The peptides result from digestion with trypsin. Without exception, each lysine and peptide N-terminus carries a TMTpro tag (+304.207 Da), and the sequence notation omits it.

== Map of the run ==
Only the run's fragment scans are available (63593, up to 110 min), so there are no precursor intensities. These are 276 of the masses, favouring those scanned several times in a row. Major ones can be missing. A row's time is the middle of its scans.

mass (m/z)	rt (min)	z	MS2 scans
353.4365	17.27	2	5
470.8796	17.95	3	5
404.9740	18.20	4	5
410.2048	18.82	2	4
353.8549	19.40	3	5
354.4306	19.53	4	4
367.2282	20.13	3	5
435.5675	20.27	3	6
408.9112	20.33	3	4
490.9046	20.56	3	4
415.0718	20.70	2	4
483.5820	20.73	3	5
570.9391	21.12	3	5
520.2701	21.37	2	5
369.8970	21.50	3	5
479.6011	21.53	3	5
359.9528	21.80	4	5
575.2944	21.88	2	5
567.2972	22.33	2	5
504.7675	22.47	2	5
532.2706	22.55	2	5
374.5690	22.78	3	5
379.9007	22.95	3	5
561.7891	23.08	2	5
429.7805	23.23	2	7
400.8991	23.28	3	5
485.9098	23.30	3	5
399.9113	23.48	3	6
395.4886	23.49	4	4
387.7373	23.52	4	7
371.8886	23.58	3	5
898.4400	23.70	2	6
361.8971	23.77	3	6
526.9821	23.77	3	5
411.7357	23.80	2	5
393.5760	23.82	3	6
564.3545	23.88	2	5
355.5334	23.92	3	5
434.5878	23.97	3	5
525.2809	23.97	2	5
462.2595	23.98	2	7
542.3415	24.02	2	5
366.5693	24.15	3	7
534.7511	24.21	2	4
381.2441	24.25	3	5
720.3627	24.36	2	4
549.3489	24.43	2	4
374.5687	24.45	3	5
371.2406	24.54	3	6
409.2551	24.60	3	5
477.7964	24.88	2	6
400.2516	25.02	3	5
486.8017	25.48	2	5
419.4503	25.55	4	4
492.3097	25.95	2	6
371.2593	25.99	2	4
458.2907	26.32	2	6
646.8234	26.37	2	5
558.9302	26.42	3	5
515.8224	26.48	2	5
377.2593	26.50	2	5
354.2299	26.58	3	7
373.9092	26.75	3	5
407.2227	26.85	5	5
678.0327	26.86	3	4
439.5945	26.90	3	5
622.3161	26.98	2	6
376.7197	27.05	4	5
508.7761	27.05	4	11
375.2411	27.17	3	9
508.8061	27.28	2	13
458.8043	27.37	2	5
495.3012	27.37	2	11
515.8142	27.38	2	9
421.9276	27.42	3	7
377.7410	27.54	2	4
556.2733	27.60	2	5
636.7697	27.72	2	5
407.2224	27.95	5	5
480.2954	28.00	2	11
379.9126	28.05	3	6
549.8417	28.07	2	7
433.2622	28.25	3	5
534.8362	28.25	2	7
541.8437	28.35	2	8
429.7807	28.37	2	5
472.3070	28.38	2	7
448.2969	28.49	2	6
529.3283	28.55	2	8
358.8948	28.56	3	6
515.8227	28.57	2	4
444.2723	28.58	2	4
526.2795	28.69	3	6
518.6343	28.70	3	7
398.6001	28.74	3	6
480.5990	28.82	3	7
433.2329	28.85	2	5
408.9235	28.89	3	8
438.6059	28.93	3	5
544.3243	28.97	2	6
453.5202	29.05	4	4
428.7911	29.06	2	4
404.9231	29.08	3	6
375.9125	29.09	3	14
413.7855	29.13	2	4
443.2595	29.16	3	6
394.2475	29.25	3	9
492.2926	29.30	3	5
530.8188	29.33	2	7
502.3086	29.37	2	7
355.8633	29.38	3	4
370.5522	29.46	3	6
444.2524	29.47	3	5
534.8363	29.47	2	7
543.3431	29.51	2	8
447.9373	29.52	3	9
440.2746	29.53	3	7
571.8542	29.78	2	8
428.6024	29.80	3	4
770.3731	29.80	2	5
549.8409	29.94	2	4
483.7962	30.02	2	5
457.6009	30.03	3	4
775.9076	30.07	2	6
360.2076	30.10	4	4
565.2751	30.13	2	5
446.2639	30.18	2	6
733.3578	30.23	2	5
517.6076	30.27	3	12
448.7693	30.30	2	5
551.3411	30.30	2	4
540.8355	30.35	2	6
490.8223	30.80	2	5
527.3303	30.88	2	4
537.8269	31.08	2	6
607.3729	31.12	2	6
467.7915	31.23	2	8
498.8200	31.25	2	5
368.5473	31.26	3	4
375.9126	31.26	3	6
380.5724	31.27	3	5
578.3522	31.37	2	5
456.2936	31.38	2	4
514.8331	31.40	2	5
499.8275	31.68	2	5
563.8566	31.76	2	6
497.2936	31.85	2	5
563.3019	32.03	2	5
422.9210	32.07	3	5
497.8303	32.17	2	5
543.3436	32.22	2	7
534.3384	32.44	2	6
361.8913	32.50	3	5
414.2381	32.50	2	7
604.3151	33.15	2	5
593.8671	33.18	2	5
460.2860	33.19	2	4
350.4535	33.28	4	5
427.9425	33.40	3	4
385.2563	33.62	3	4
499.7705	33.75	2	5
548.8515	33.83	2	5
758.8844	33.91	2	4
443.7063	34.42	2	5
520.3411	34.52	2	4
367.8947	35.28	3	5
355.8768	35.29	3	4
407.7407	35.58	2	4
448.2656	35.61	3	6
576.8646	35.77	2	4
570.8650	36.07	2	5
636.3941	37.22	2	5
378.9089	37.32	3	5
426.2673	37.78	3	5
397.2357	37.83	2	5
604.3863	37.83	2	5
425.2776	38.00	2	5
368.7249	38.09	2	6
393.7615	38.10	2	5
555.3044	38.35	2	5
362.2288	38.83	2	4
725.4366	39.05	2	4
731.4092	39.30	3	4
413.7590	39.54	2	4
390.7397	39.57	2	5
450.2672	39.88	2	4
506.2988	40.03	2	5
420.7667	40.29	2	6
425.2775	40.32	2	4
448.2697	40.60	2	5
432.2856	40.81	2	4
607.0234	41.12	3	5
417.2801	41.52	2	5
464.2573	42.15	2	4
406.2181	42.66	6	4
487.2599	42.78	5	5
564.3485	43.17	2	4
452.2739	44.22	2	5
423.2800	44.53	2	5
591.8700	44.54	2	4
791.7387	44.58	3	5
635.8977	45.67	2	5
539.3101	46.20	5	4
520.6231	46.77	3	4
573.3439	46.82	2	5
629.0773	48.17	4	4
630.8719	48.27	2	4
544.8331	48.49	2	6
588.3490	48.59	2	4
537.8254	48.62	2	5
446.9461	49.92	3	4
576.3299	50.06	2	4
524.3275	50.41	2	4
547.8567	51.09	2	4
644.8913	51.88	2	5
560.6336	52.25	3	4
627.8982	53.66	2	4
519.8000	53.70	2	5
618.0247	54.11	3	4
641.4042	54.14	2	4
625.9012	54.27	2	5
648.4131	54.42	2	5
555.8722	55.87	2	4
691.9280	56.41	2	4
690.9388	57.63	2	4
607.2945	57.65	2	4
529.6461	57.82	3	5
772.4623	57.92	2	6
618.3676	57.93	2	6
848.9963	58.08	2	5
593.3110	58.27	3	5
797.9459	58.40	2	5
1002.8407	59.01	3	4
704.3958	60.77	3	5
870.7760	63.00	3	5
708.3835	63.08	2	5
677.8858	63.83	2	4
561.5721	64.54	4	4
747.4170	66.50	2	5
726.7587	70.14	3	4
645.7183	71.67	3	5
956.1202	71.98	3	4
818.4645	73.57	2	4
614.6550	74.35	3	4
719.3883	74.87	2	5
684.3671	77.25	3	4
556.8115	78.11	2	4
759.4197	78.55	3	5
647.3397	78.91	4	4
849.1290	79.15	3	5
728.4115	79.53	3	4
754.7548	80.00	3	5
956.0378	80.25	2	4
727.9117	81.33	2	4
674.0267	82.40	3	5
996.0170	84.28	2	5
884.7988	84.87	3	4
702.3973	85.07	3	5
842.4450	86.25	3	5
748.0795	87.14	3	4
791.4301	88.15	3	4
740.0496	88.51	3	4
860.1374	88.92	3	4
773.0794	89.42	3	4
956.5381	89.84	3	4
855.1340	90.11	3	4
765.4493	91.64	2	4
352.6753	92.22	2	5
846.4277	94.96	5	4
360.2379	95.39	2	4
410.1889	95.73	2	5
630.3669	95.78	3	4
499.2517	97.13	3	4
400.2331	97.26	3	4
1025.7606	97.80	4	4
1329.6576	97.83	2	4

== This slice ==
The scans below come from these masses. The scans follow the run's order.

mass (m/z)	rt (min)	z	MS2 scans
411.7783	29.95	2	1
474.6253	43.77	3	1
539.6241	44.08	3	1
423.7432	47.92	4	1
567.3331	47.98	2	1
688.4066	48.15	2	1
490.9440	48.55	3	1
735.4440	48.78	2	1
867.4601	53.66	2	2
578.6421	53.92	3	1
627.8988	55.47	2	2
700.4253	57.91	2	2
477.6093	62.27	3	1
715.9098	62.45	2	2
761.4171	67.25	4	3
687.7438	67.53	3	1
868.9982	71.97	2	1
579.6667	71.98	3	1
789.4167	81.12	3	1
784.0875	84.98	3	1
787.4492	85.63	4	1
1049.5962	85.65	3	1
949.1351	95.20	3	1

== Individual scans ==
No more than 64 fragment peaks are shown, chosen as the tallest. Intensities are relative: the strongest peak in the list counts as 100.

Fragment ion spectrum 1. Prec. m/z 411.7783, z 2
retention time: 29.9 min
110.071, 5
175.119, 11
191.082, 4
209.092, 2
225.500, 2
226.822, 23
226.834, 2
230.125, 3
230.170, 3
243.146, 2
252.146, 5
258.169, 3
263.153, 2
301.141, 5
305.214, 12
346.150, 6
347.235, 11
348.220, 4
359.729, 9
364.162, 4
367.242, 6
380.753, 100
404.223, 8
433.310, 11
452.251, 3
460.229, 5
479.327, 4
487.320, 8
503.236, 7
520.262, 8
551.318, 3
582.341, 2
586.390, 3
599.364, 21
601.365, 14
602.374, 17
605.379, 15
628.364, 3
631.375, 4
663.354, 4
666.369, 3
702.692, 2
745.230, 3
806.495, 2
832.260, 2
Top hit: no peptide assigned

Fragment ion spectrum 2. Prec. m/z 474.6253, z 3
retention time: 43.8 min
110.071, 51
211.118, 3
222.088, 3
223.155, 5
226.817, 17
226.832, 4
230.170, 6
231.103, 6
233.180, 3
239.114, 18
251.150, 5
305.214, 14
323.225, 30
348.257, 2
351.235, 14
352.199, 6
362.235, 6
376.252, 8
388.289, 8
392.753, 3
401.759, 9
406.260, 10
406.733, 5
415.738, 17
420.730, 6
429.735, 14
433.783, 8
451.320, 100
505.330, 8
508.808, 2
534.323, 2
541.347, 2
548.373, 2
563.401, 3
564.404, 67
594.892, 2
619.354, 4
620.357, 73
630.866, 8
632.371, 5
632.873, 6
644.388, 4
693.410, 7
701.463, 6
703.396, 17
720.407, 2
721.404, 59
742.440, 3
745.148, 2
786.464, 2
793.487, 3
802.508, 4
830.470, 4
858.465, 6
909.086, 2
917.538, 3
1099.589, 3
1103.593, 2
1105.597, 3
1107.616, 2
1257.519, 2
Top hit: TVDTHIK
Estimated confidence: 99%
Peak assignments:
- H immonium, 110.071
- internal TH-CO, 211.118
- internal HI-CO, 223.155
- internal TH, 239.114
- internal HI, 251.150
- cleaved tag, 305.214
- y3++, 351.235
- internal THI, 352.199
- y4-H2O++, 392.753
- y4++, 401.759
- b1, 406.260
- b5-H2O++, 420.730
- b5++, 429.735
- y1, 451.320
- b2, 505.330
- y6++, 508.808
- y2, 564.404
- b3, 620.357
- a4, 693.410
- y3, 701.463
- b4-H2O, 703.396
- b4, 721.404
- y4, 802.508
- a5, 830.470
- b5, 858.465
- y5, 917.538

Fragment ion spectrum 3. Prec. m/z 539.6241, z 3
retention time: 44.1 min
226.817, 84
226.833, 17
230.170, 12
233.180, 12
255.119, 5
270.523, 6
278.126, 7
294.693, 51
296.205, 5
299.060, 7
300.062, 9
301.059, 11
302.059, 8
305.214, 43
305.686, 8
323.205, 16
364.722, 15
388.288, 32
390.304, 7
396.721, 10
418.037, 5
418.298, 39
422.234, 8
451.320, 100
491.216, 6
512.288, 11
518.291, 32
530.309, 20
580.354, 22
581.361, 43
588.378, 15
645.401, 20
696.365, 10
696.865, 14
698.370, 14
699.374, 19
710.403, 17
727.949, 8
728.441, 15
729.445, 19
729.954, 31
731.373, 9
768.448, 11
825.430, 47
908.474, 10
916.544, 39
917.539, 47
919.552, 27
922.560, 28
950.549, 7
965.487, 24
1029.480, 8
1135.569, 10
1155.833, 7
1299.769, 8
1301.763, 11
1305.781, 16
Top hit: LYEDM(ox)GHK
Estimated confidence: 99%
Peak assignments:
- y2++, 294.693
- cleaved tag, 305.214
- y3++, 323.205
- y4-CH4SO++, 364.722
- a1, 390.304
- y4++, 396.721
- b1, 418.298
- y1, 451.320
- parent-CH4SO+++, 518.291
- b2, 581.361
- y2, 588.378
- y3, 645.401
- b3, 710.403
- y4-CH4SO, 728.441
- b4, 825.430
- b5-CH4SO, 908.474
- b6-CH4SO, 965.487
- b6, 1029.480
- y7-CH4SO, 1135.569

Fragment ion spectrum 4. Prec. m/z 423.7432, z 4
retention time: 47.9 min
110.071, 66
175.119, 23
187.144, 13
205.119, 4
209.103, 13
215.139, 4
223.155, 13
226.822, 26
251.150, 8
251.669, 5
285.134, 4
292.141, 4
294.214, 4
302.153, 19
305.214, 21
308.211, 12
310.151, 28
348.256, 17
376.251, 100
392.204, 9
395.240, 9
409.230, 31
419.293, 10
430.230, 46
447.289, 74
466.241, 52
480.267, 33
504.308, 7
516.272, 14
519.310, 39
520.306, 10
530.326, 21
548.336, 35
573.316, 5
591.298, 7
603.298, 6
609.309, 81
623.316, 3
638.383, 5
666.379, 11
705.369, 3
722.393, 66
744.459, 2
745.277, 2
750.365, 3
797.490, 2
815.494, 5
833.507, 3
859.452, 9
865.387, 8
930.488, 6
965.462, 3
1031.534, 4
Top hit: AATLTAHIEAPHR
Estimated confidence: 99%
Peak assignments:
- H immonium, 110.071
- y1, 175.119
- internal TL-CO, 187.144
- y3++, 205.119
- internal AH, 209.103
- internal TL, 215.139
- internal HI-CO, 223.155
- internal HI, 251.150
- internal TAH-H2O, 292.141
- cleaved tag, 305.214
- internal TAH, 310.151
- a1, 348.256
- b1, 376.251
- y3-NH3, 392.204
- y3, 409.230
- a2, 419.293
- y7++, 430.230
- b2, 447.289
- y4, 480.267
- y9++, 516.272
- b3-H2O, 530.326
- b3, 548.336
- y5-H2O, 591.298
- y5, 609.309
- y6-NH3, 705.369
- y6, 722.393
- b5-H2O, 744.459
- b6-H2O, 815.494
- b6, 833.507
- y7, 859.452
- y8, 930.488
- y9, 1031.534

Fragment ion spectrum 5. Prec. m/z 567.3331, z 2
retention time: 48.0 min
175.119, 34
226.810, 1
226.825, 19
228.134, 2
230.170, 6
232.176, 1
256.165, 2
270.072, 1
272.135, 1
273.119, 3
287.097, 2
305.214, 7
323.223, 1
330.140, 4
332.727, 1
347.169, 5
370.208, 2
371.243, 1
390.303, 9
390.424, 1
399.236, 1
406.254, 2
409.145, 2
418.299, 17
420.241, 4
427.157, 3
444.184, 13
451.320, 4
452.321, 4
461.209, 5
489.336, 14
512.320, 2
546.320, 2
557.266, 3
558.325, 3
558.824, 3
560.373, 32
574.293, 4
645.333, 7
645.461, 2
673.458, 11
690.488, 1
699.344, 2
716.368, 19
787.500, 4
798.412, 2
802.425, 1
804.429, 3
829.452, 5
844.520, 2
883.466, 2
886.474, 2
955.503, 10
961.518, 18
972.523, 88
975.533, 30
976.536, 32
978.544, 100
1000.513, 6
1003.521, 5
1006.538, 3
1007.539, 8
Top hit: IAAINGDR
Estimated confidence: 99%
Peak assignments:
- y1, 175.119
- internal AAI, 256.165
- y2-H2O, 272.135
- y2-NH3, 273.119
- internal NGD, 287.097
- cleaved tag, 305.214
- y3-NH3, 330.140
- y3, 347.169
- internal AAIN, 370.208
- a1, 390.303
- b1, 418.299
- y4-NH3, 444.184
- y4, 461.209
- b2, 489.336
- y5-NH3, 557.266
- parent-H2O++, 558.325
- parent-NH3++, 558.824
- b3, 560.373
- y5, 574.293
- y6, 645.333
- a4, 645.461
- b4, 673.458
- y7-NH3, 699.344
- y7, 716.368
- b5, 787.500
- b6, 844.520

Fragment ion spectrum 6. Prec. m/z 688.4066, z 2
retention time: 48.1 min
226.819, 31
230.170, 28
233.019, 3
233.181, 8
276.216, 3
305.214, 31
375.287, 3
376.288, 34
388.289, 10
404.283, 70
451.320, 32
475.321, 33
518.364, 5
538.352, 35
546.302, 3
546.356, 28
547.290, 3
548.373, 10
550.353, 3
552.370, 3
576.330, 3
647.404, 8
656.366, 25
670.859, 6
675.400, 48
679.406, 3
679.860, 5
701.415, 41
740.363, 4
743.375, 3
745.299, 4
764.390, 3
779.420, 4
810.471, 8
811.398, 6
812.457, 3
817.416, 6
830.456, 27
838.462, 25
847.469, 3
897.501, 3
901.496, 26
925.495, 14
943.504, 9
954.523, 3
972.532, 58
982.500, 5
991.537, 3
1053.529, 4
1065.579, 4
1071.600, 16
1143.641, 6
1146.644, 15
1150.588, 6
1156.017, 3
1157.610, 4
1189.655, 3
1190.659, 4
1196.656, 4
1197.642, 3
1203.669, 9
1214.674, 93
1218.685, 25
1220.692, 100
Top hit: VAAEYSK
Estimated confidence: 99%
Peak assignments:
- cleaved tag, 305.214
- a1, 376.288
- b1, 404.283
- y1, 451.320
- b2, 475.321
- a3, 518.364
- y2, 538.352
- b3, 546.356
- a4, 647.404
- b4, 675.400
- parent-H2O++, 679.406
- y3, 701.415
- a5, 810.471
- y4, 830.456
- b5, 838.462
- a6, 897.501
- y5, 901.496
- b6, 925.495
- y6-H2O, 954.523
- y6, 972.532

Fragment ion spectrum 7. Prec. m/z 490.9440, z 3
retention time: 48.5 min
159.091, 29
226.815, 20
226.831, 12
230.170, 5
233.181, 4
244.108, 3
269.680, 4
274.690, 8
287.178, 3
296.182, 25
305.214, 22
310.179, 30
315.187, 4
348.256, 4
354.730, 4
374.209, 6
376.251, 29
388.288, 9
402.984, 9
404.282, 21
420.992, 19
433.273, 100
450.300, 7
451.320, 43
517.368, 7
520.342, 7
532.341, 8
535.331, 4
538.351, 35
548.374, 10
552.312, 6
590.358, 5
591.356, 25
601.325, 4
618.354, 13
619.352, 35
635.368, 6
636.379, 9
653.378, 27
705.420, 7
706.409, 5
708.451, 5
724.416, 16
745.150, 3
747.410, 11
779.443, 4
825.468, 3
Top hit: AGWQADSK
Estimated confidence: 99%
Peak assignments:
- W immonium, 159.091
- internal GW, 244.108
- y2++, 269.680
- cleaved tag, 305.214
- a1, 348.256
- b1, 376.251
- b2, 433.273
- y1, 451.320
- y2-H2O, 520.342
- y2, 538.351
- a3, 591.356
- b3, 619.352
- y3-H2O, 635.368
- y3, 653.378
- y4-H2O, 706.409
- y4, 724.416
- b4, 747.410

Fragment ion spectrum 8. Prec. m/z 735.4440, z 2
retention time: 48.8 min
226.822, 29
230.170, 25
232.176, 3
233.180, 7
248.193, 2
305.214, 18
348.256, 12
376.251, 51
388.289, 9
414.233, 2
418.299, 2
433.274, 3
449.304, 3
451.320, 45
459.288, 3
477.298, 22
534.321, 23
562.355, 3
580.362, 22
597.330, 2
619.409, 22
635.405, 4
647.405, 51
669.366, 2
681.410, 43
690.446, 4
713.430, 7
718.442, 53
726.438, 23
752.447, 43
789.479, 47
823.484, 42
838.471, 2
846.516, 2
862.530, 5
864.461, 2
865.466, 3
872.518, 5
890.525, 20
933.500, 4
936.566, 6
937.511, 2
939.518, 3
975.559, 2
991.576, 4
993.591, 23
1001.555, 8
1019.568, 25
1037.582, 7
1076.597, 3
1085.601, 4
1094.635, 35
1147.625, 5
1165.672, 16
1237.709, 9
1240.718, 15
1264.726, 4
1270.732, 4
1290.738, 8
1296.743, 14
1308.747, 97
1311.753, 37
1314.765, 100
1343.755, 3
Top hit: ATGLAATEK
Estimated confidence: 99%
Peak assignments:
- cleaved tag, 305.214
- a1, 348.256
- b1, 376.251
- a2, 449.304
- y1, 451.320
- b2-H2O, 459.288
- b2, 477.298
- b3, 534.321
- y2-H2O, 562.355
- y2, 580.362
- a4, 619.409
- b4, 647.405
- y3, 681.410
- a5, 690.446
- b5, 718.442
- parent-H2O++, 726.438
- y4, 752.447
- b6, 789.479
- y5, 823.484
- a7, 862.530
- b7-H2O, 872.518
- b7, 890.525
- y6, 936.566
- a8, 991.576
- y7, 993.591
- b8-H2O, 1001.555
- b8, 1019.568
- y8, 1094.635

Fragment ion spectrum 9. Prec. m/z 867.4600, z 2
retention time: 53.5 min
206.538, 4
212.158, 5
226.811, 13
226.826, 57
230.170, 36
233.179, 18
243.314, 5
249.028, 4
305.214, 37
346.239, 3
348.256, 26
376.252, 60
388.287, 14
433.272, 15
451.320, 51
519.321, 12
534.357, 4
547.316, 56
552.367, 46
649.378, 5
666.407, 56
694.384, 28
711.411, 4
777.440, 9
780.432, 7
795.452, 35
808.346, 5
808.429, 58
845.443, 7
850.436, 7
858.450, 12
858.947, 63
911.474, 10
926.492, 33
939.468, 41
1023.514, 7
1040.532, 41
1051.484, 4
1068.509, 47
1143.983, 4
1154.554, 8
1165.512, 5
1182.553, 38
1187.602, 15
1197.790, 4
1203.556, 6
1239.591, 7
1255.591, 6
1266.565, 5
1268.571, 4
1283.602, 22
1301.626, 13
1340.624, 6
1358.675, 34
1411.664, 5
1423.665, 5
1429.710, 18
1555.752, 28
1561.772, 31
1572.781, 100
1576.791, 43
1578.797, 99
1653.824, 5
Top hit: AGNFNMENTK
Estimated confidence: 99%
Peak assignments:
- cleaved tag, 305.214
- a1, 348.256
- b1, 376.252
- b2, 433.272
- y1, 451.320
- a3, 519.321
- y2-H2O, 534.357
- b3, 547.316
- y2, 552.367
- y3-NH3, 649.378
- y3, 666.407
- b4, 694.384
- y4-H2O, 777.440
- a5, 780.432
- y4, 795.452
- b5, 808.429
- parent-H2O++, 858.450
- parent-NH3++, 858.947
- a6, 911.474
- y5, 926.492
- b6, 939.468
- y6-NH3, 1023.514
- y6, 1040.532
- b7-NH3, 1051.484
- b7, 1068.509
- a8, 1154.554
- b8, 1182.553
- y7, 1187.602
- b9-NH3, 1266.565
- b9, 1283.602
- y9, 1358.675

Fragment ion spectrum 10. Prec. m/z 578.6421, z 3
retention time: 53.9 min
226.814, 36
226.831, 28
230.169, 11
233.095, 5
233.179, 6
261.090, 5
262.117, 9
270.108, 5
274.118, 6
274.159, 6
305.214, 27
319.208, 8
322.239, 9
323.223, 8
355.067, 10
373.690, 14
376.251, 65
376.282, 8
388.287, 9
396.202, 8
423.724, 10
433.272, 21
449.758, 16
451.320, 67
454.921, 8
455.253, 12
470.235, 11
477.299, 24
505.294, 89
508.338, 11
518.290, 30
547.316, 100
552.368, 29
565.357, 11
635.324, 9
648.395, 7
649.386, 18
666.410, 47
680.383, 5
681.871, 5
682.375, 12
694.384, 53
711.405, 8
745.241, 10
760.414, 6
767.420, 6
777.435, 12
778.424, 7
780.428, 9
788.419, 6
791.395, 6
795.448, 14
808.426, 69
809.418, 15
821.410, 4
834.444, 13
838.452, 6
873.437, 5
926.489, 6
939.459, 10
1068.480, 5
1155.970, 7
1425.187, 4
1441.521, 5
Same neutral mass as scan 9, in a different charge state and at about the same time. Shared peaks include scan 9's b4, b5, b6, y1, y2, y3, y4 and y5.
Top hit: AGNFNMENTK
Estimated confidence: 99%
Peak assignments:
- internal ME-CO, 233.095
- internal ME, 261.090
- internal NF, 262.117
- cleaved tag, 305.214
- b1, 376.251
- b2, 433.272
- y1, 451.320
- b3, 547.316
- y2, 552.368
- y3-H2O, 648.395
- y3-NH3, 649.386
- y3, 666.410
- b4, 694.384
- y4-H2O, 777.435
- y4-NH3, 778.424
- a5, 780.428
- b5-NH3, 791.395
- y4, 795.448
- b5, 808.426
- y5, 926.489
- b6, 939.459

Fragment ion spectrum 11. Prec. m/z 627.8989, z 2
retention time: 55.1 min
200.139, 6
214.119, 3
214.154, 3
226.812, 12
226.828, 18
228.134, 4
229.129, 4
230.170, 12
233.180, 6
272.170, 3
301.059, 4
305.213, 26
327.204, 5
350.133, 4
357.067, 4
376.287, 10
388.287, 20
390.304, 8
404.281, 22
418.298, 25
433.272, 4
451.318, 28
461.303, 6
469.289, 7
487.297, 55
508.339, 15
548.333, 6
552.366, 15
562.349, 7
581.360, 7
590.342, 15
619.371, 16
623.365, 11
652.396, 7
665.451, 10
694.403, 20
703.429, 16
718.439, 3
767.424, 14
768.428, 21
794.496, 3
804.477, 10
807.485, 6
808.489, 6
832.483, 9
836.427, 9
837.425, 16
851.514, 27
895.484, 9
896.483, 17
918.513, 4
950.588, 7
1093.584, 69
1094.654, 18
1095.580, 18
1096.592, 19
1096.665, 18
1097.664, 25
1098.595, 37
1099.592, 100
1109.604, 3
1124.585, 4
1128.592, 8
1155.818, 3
Top hit: no peptide assigned
A peptide near this m/z would explain some peaks: IYADQLAR, charge 2, m/z 627.36; its peaks: y4 487.297, b2 581.360, b3 652.396, b4 767.424, y7 836.427, b5 895.484

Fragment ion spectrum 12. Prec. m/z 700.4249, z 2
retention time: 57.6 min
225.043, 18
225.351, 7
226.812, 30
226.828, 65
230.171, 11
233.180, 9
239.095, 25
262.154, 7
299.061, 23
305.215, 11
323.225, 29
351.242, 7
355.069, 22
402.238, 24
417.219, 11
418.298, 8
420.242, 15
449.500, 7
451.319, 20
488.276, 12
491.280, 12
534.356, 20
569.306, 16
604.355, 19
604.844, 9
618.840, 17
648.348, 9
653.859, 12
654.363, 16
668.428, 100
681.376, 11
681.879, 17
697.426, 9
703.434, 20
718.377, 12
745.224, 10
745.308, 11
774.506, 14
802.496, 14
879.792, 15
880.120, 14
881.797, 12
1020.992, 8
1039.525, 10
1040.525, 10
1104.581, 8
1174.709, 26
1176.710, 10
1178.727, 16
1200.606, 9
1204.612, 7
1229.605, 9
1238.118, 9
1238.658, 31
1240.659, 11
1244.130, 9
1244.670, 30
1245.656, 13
Top hit: DALVVM(ox)K
Estimated confidence: 90%
Peak assignments:
- cleaved tag, 305.215
- b1, 420.242
- y1, 451.319
- b2, 491.280
- y2-CH4SO, 534.356
- b3, 604.355
- parent-CH4SO++, 668.428
- y3, 697.426
- b4, 703.434
- a5, 774.506
- b5, 802.496

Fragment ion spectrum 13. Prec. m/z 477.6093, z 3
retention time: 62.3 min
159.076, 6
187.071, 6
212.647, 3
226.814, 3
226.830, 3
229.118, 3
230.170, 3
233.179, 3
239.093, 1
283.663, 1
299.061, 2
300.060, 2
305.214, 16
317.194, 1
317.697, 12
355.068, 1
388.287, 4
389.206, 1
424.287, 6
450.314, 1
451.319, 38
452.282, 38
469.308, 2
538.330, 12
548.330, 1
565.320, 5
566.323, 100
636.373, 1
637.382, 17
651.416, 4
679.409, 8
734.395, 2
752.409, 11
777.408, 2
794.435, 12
Top hit: FNIDADK
Estimated confidence: 98%
Peak assignments:
- internal DA-CO, 159.076
- internal DA, 187.071
- internal ID, 229.118
- cleaved tag, 305.214
- a1, 424.287
- y1, 451.319
- b1, 452.282
- a2, 538.330
- y2-H2O, 548.330
- b2, 566.323
- y3, 637.382
- a3, 651.416
- b3, 679.409
- y4-H2O, 734.395
- y4, 752.409
- b4-NH3, 777.408
- b4, 794.435

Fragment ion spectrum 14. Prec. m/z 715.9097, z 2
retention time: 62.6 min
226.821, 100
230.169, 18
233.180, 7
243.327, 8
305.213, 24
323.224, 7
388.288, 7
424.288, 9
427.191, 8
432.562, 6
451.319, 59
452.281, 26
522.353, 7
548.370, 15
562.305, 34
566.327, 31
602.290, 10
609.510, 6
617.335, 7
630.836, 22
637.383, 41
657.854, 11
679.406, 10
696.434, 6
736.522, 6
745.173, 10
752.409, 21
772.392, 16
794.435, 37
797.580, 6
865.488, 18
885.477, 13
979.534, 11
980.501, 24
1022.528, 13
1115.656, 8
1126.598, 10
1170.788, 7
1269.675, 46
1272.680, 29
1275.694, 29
Same neutral mass as scan 13, in a different charge state and at about the same time. Recurring here: scan 13's b1, b2, b3, b4, y1, y3 and y4.
Top hit: FNIDADK
Estimated confidence: 99%
Peak assignments:
- cleaved tag, 305.213
- a1, 424.288
- y1, 451.319
- b1, 452.281
- b2, 566.327
- y3, 637.383
- b3, 679.406
- y4, 752.409
- b4, 794.435
- y6, 979.534
- b6, 980.501

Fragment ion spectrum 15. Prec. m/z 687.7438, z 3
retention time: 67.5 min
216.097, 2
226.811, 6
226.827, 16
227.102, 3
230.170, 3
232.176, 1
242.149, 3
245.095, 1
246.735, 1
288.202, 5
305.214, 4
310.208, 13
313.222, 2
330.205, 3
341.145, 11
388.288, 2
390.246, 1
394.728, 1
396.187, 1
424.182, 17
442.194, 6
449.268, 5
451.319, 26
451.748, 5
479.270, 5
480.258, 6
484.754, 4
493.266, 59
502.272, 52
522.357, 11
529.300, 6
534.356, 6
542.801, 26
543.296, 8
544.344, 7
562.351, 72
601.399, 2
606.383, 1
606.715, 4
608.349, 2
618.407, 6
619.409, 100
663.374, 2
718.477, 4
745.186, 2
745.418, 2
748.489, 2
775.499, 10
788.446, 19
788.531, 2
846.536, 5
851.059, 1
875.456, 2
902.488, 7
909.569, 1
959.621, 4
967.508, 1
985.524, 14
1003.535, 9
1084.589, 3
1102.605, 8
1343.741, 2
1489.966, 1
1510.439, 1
Top hit: GSIPENTVIAGVPAK
Estimated confidence: 99%
Peak assignments:
- internal NT, 216.097
- internal PE, 227.102
- internal IAG, 242.149
- cleaved tag, 305.214
- y3++, 310.208
- internal PEN, 341.145
- internal PENT, 442.194
- b2, 449.268
- y1, 451.319
- y2, 522.357
- a3, 534.356
- b3-H2O, 544.344
- b3, 562.351
- y3-H2O, 601.399
- y3, 619.409
- y4, 718.477
- y5, 775.499
- b5, 788.446
- y6, 846.536
- b6, 902.488
- y7, 959.621
- b7-H2O, 985.524
- b7, 1003.535
- b8-H2O, 1084.589
- b8, 1102.605
- b11, 1343.741

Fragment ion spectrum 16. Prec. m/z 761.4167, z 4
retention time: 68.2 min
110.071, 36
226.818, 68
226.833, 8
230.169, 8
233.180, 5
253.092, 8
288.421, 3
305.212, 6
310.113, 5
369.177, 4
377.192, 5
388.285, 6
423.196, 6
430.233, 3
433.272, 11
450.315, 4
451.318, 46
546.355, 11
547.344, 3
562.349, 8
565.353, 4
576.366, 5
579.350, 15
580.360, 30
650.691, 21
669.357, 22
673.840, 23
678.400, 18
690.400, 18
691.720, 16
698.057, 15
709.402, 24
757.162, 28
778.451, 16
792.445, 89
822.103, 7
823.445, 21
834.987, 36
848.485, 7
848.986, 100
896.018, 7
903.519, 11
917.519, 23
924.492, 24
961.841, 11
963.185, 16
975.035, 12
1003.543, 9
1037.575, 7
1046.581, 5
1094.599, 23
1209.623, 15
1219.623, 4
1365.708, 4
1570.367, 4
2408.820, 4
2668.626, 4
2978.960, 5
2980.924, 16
Top hit: QILENVRPTPMIHN(deam)GLTNEEK
Estimated confidence: 99%
Peak assignments:
- H immonium, 110.071
- internal HN(deam), 253.092
- cleaved tag, 305.212
- internal HN(deam)G, 310.113
- internal IHN(deam)G, 423.196
- b1, 433.272
- y1, 451.318
- b2, 546.355
- y2-H2O, 562.349
- b7++, 579.350
- y2, 580.360
- b15+++, 669.357
- y9++, 673.840
- b9++, 678.400
- y3, 709.402
- parent-NH3++++, 757.162
- b11++, 792.445
- y4, 823.445
- b12++, 848.986
- b13++, 917.519
- y5, 924.492
- b14++, 975.035
- b15++, 1003.543
- y6, 1037.575
- y7, 1094.599
- y8, 1209.623

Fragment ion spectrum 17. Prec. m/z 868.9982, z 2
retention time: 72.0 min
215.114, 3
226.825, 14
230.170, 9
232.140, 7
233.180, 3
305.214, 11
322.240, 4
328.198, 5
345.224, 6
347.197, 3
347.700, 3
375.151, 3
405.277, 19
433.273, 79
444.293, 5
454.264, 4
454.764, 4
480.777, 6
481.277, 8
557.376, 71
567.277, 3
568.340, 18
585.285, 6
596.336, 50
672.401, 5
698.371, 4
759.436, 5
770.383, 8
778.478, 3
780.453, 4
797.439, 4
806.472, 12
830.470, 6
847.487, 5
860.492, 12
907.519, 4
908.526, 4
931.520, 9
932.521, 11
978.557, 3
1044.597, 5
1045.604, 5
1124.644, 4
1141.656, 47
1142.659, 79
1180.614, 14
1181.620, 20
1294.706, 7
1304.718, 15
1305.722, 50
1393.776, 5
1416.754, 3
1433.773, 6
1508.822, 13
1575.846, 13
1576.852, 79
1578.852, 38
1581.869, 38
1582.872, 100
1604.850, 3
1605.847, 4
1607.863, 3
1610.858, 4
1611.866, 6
Top hit: QYPITASDIVIGR
Estimated confidence: 99%
Peak assignments:
- y2-NH3, 215.114
- y2, 232.140
- cleaved tag, 305.214
- y3-NH3, 328.198
- y3, 345.224
- internal TASD, 375.151
- a1, 405.277
- b1, 433.273
- y4, 444.293
- y5, 557.376
- a2, 568.340
- internal PITASD, 585.285
- b2, 596.336
- y6, 672.401
- y7, 759.436
- a4, 778.478
- b4, 806.472
- y8, 830.470
- b5, 907.519
- b5 iso1, 908.526
- y9, 931.520
- b6, 978.557
- y10, 1044.597
- y10 iso1, 1045.604
- y11, 1141.656
- b8, 1180.614
- b8 iso1, 1181.620
- y12, 1304.718

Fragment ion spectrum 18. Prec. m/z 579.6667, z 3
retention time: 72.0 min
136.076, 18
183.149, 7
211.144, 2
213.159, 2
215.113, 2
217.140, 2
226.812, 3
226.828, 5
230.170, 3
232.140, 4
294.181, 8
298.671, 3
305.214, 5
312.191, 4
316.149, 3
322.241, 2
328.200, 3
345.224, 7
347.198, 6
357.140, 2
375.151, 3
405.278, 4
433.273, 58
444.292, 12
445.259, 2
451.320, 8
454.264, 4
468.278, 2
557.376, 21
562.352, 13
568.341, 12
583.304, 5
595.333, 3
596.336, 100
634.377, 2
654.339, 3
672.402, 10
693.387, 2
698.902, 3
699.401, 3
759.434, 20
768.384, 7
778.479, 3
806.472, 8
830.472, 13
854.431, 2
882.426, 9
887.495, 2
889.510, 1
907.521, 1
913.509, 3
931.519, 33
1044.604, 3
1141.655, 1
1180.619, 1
The same neutral mass as scan 17, in a different charge state and at about the same time. The peaks in common include that scan's y4, y5, y6, y7, y8, y9, y10 and y11.
Top hit: QYPITASDIVIGR
Estimated confidence: 99%
Peak assignments:
- Y immonium, 136.076
- internal PI-CO, 183.149
- internal PI, 211.144
- internal IV, 213.159
- y2-NH3, 215.113
- y2, 232.140
- internal PIT-H2O, 294.181
- cleaved tag, 305.214
- internal PIT, 312.191
- internal SDI, 316.149
- y3-NH3, 328.200
- y3, 345.224
- internal TASD, 375.151
- a1, 405.278
- b1, 433.273
- y4, 444.292
- y5, 557.376
- a2, 568.341
- b2, 596.336
- y6, 672.402
- b3, 693.387
- y7, 759.434
- a4, 778.479
- b4, 806.472
- y8, 830.472
- b5-H2O, 889.510
- b5, 907.521
- y9-H2O, 913.509
- y9, 931.519
- y10, 1044.604
- y11, 1141.655
- b8, 1180.619

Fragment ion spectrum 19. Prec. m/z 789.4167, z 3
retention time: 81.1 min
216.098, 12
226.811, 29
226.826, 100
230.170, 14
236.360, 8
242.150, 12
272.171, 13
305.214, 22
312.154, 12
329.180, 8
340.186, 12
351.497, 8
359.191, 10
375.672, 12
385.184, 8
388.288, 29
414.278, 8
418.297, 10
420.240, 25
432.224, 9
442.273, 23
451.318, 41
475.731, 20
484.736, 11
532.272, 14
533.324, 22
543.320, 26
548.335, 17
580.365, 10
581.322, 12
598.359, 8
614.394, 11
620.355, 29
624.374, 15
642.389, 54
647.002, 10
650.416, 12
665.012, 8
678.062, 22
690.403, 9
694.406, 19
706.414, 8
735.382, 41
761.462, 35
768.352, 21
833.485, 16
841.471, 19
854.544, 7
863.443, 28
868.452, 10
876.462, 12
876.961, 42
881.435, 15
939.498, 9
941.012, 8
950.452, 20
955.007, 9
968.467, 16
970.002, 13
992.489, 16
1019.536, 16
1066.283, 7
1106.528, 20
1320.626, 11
Top hit: NM(ox)SDLSLETTLFNEK
Estimated confidence: 90%
Peak assignments:
- cleaved tag, 305.214
- y1, 451.318
- y2, 580.365
- y3, 694.406
- b4, 768.352
- y4, 841.471
- b5, 881.435
- b6-H2O, 950.452
- b6, 968.467

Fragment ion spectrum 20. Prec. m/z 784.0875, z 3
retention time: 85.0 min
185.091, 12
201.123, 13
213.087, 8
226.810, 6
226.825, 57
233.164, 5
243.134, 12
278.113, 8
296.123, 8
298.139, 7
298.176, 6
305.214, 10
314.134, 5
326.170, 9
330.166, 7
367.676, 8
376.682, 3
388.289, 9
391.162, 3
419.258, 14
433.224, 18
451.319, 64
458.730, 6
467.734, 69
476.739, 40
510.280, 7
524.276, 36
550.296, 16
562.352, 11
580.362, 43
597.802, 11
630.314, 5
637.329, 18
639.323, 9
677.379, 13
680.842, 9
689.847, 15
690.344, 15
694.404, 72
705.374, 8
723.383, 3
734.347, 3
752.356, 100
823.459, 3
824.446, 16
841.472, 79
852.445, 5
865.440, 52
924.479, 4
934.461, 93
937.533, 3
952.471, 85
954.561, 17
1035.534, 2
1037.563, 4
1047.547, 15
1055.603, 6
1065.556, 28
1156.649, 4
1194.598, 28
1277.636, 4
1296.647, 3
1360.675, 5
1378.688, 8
Against scan 19, the neutral mass is about 15.99 Da lighter. Shared peaks include that scan's y1, y2, y3 and y4. Shifted by that mass: that scan's b4 to 752.356, b5 to 865.440, b6 to 952.471.
Top hit: NMSDLSLETTLFNEK
Estimated confidence: 99%
Peak assignments:
- internal LS, 201.123
- internal LE, 243.134
- cleaved tag, 305.214
- internal SLE, 330.166
- internal FNE, 391.162
- b1, 419.258
- y1, 451.319
- b2, 550.296
- y2-H2O, 562.352
- y2, 580.362
- b3, 637.329
- y3-NH3, 677.379
- y3, 694.404
- b4-H2O, 734.347
- b4, 752.356
- y4-H2O, 823.459
- y4-NH3, 824.446
- y4, 841.472
- b5, 865.440
- a6, 924.479
- b6-H2O, 934.461
- y5-NH3, 937.533
- b6, 952.471
- y5, 954.561
- a7, 1037.563
- b7-H2O, 1047.547
- y6, 1055.603
- b7, 1065.556
- y7, 1156.649
- b8, 1194.598
- b9-H2O, 1277.636
- b10-H2O, 1378.688

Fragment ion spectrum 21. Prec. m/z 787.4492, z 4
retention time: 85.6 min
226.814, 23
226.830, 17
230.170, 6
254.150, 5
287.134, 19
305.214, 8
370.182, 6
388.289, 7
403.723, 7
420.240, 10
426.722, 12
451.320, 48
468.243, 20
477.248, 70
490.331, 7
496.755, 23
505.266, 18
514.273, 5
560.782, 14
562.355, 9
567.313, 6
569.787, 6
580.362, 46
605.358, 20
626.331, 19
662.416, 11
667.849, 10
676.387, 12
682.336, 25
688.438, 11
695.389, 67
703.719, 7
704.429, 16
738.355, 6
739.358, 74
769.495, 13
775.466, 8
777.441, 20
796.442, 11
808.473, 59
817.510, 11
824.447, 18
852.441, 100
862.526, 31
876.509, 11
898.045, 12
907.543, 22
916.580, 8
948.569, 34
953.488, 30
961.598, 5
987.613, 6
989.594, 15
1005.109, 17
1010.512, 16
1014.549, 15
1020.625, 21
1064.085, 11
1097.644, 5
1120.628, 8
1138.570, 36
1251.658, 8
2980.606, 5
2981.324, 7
Top hit: DFDGLTGQLTAGKDVLVLDEK
Estimated confidence: 99%
Peak assignments:
- internal TGQ, 287.134
- cleaved tag, 305.214
- b1, 420.240
- y1, 451.320
- internal GK, 490.331
- y2-H2O, 562.355
- b2, 567.313
- y2, 580.362
- internal GKD, 605.358
- internal TAGK, 662.416
- b3, 682.336
- y3, 695.389
- internal GKDV, 704.429
- b4, 739.358
- y4, 808.473
- a5, 824.447
- b5, 852.441
- y10++, 862.526
- y11++, 898.045
- y5, 907.543
- y12++, 948.569
- b6, 953.488
- y13++, 1005.109
- b7, 1010.512
- b14++, 1014.549
- y6, 1020.625
- b15++, 1064.085
- y15++, 1097.644
- b16++, 1120.628
- b8, 1138.570
- b9, 1251.658

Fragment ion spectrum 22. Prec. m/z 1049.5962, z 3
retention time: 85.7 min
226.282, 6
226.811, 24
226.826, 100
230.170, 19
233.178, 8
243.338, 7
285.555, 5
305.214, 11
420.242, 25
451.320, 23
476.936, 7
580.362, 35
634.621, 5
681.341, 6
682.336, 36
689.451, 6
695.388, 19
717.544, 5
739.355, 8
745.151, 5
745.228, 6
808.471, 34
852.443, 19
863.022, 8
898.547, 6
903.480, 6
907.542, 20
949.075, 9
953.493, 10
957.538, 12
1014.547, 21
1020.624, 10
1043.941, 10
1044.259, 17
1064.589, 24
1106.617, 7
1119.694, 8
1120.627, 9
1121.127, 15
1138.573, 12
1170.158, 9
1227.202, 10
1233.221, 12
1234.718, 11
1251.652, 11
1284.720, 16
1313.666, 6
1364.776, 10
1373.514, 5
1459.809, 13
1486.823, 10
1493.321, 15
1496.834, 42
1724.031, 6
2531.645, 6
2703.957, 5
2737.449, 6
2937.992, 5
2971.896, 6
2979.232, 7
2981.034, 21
The same neutral mass as scan 21, in a different charge state and at about the same time. Shared peaks include scan 21's b14++, b16++, y1, y2, y3, y4, y5 and y6.
Top hit: DFDGLTGQLTAGKDVLVLDEK
Estimated confidence: 99%
Peak assignments:
- cleaved tag, 305.214
- b1, 420.242
- y1, 451.320
- y2, 580.362
- b3, 682.336
- y3, 695.388
- b4, 739.355
- y4, 808.471
- b5, 852.443
- y5, 907.542
- b6, 953.493
- b14++, 1014.547
- y6, 1020.624
- y7, 1119.694
- b16++, 1120.627
- b16++ iso1, 1121.127
- b8, 1138.573
- b17++, 1170.158
- y18++, 1233.221
- y8, 1234.718
- b9, 1251.652
- y10, 1724.031

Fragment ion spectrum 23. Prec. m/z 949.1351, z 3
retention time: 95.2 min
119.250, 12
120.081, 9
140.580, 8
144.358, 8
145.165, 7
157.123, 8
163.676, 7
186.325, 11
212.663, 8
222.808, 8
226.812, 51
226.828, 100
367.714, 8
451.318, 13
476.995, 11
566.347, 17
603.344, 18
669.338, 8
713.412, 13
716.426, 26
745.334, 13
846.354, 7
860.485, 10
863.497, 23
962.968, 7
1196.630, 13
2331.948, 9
Top hit: SPNIFFADVMDEEDAFFDK
Estimated confidence: 90%
Peak assignments:
- F immonium, 120.081
- y1, 451.318
- y2, 566.347
- b3, 603.344
- y3, 713.412
- b4, 716.426
- y4, 860.485
- b5, 863.497
- b8, 1196.630

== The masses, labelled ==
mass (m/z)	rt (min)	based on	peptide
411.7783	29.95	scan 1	no label
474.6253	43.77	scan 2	TVDTHIK
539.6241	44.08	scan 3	LYEDM(ox)GHK
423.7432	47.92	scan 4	AATLTAHIEAPHR
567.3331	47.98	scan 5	IAAINGDR
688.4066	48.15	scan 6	VAAEYSK
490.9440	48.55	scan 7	AGWQADSK
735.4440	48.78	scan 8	ATGLAATEK
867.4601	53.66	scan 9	AGNFNMENTK
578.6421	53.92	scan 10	AGNFNMENTK
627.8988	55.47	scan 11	no label
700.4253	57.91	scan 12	DALVVM(ox)K
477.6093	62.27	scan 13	FNIDADK
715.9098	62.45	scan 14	FNIDADK
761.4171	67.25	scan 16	QILENVRPTPMIHN(deam)GLTNEEK
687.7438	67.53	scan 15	GSIPENTVIAGVPAK
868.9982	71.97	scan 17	QYPITASDIVIGR
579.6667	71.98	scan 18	QYPITASDIVIGR
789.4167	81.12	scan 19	NM(ox)SDLSLETTLFNEK
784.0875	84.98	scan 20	NMSDLSLETTLFNEK
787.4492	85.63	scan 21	DFDGLTGQLTAGKDVLVLDEK
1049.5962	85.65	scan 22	DFDGLTGQLTAGKDVLVLDEK
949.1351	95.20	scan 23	SPNIFFADVMDEEDAFFDK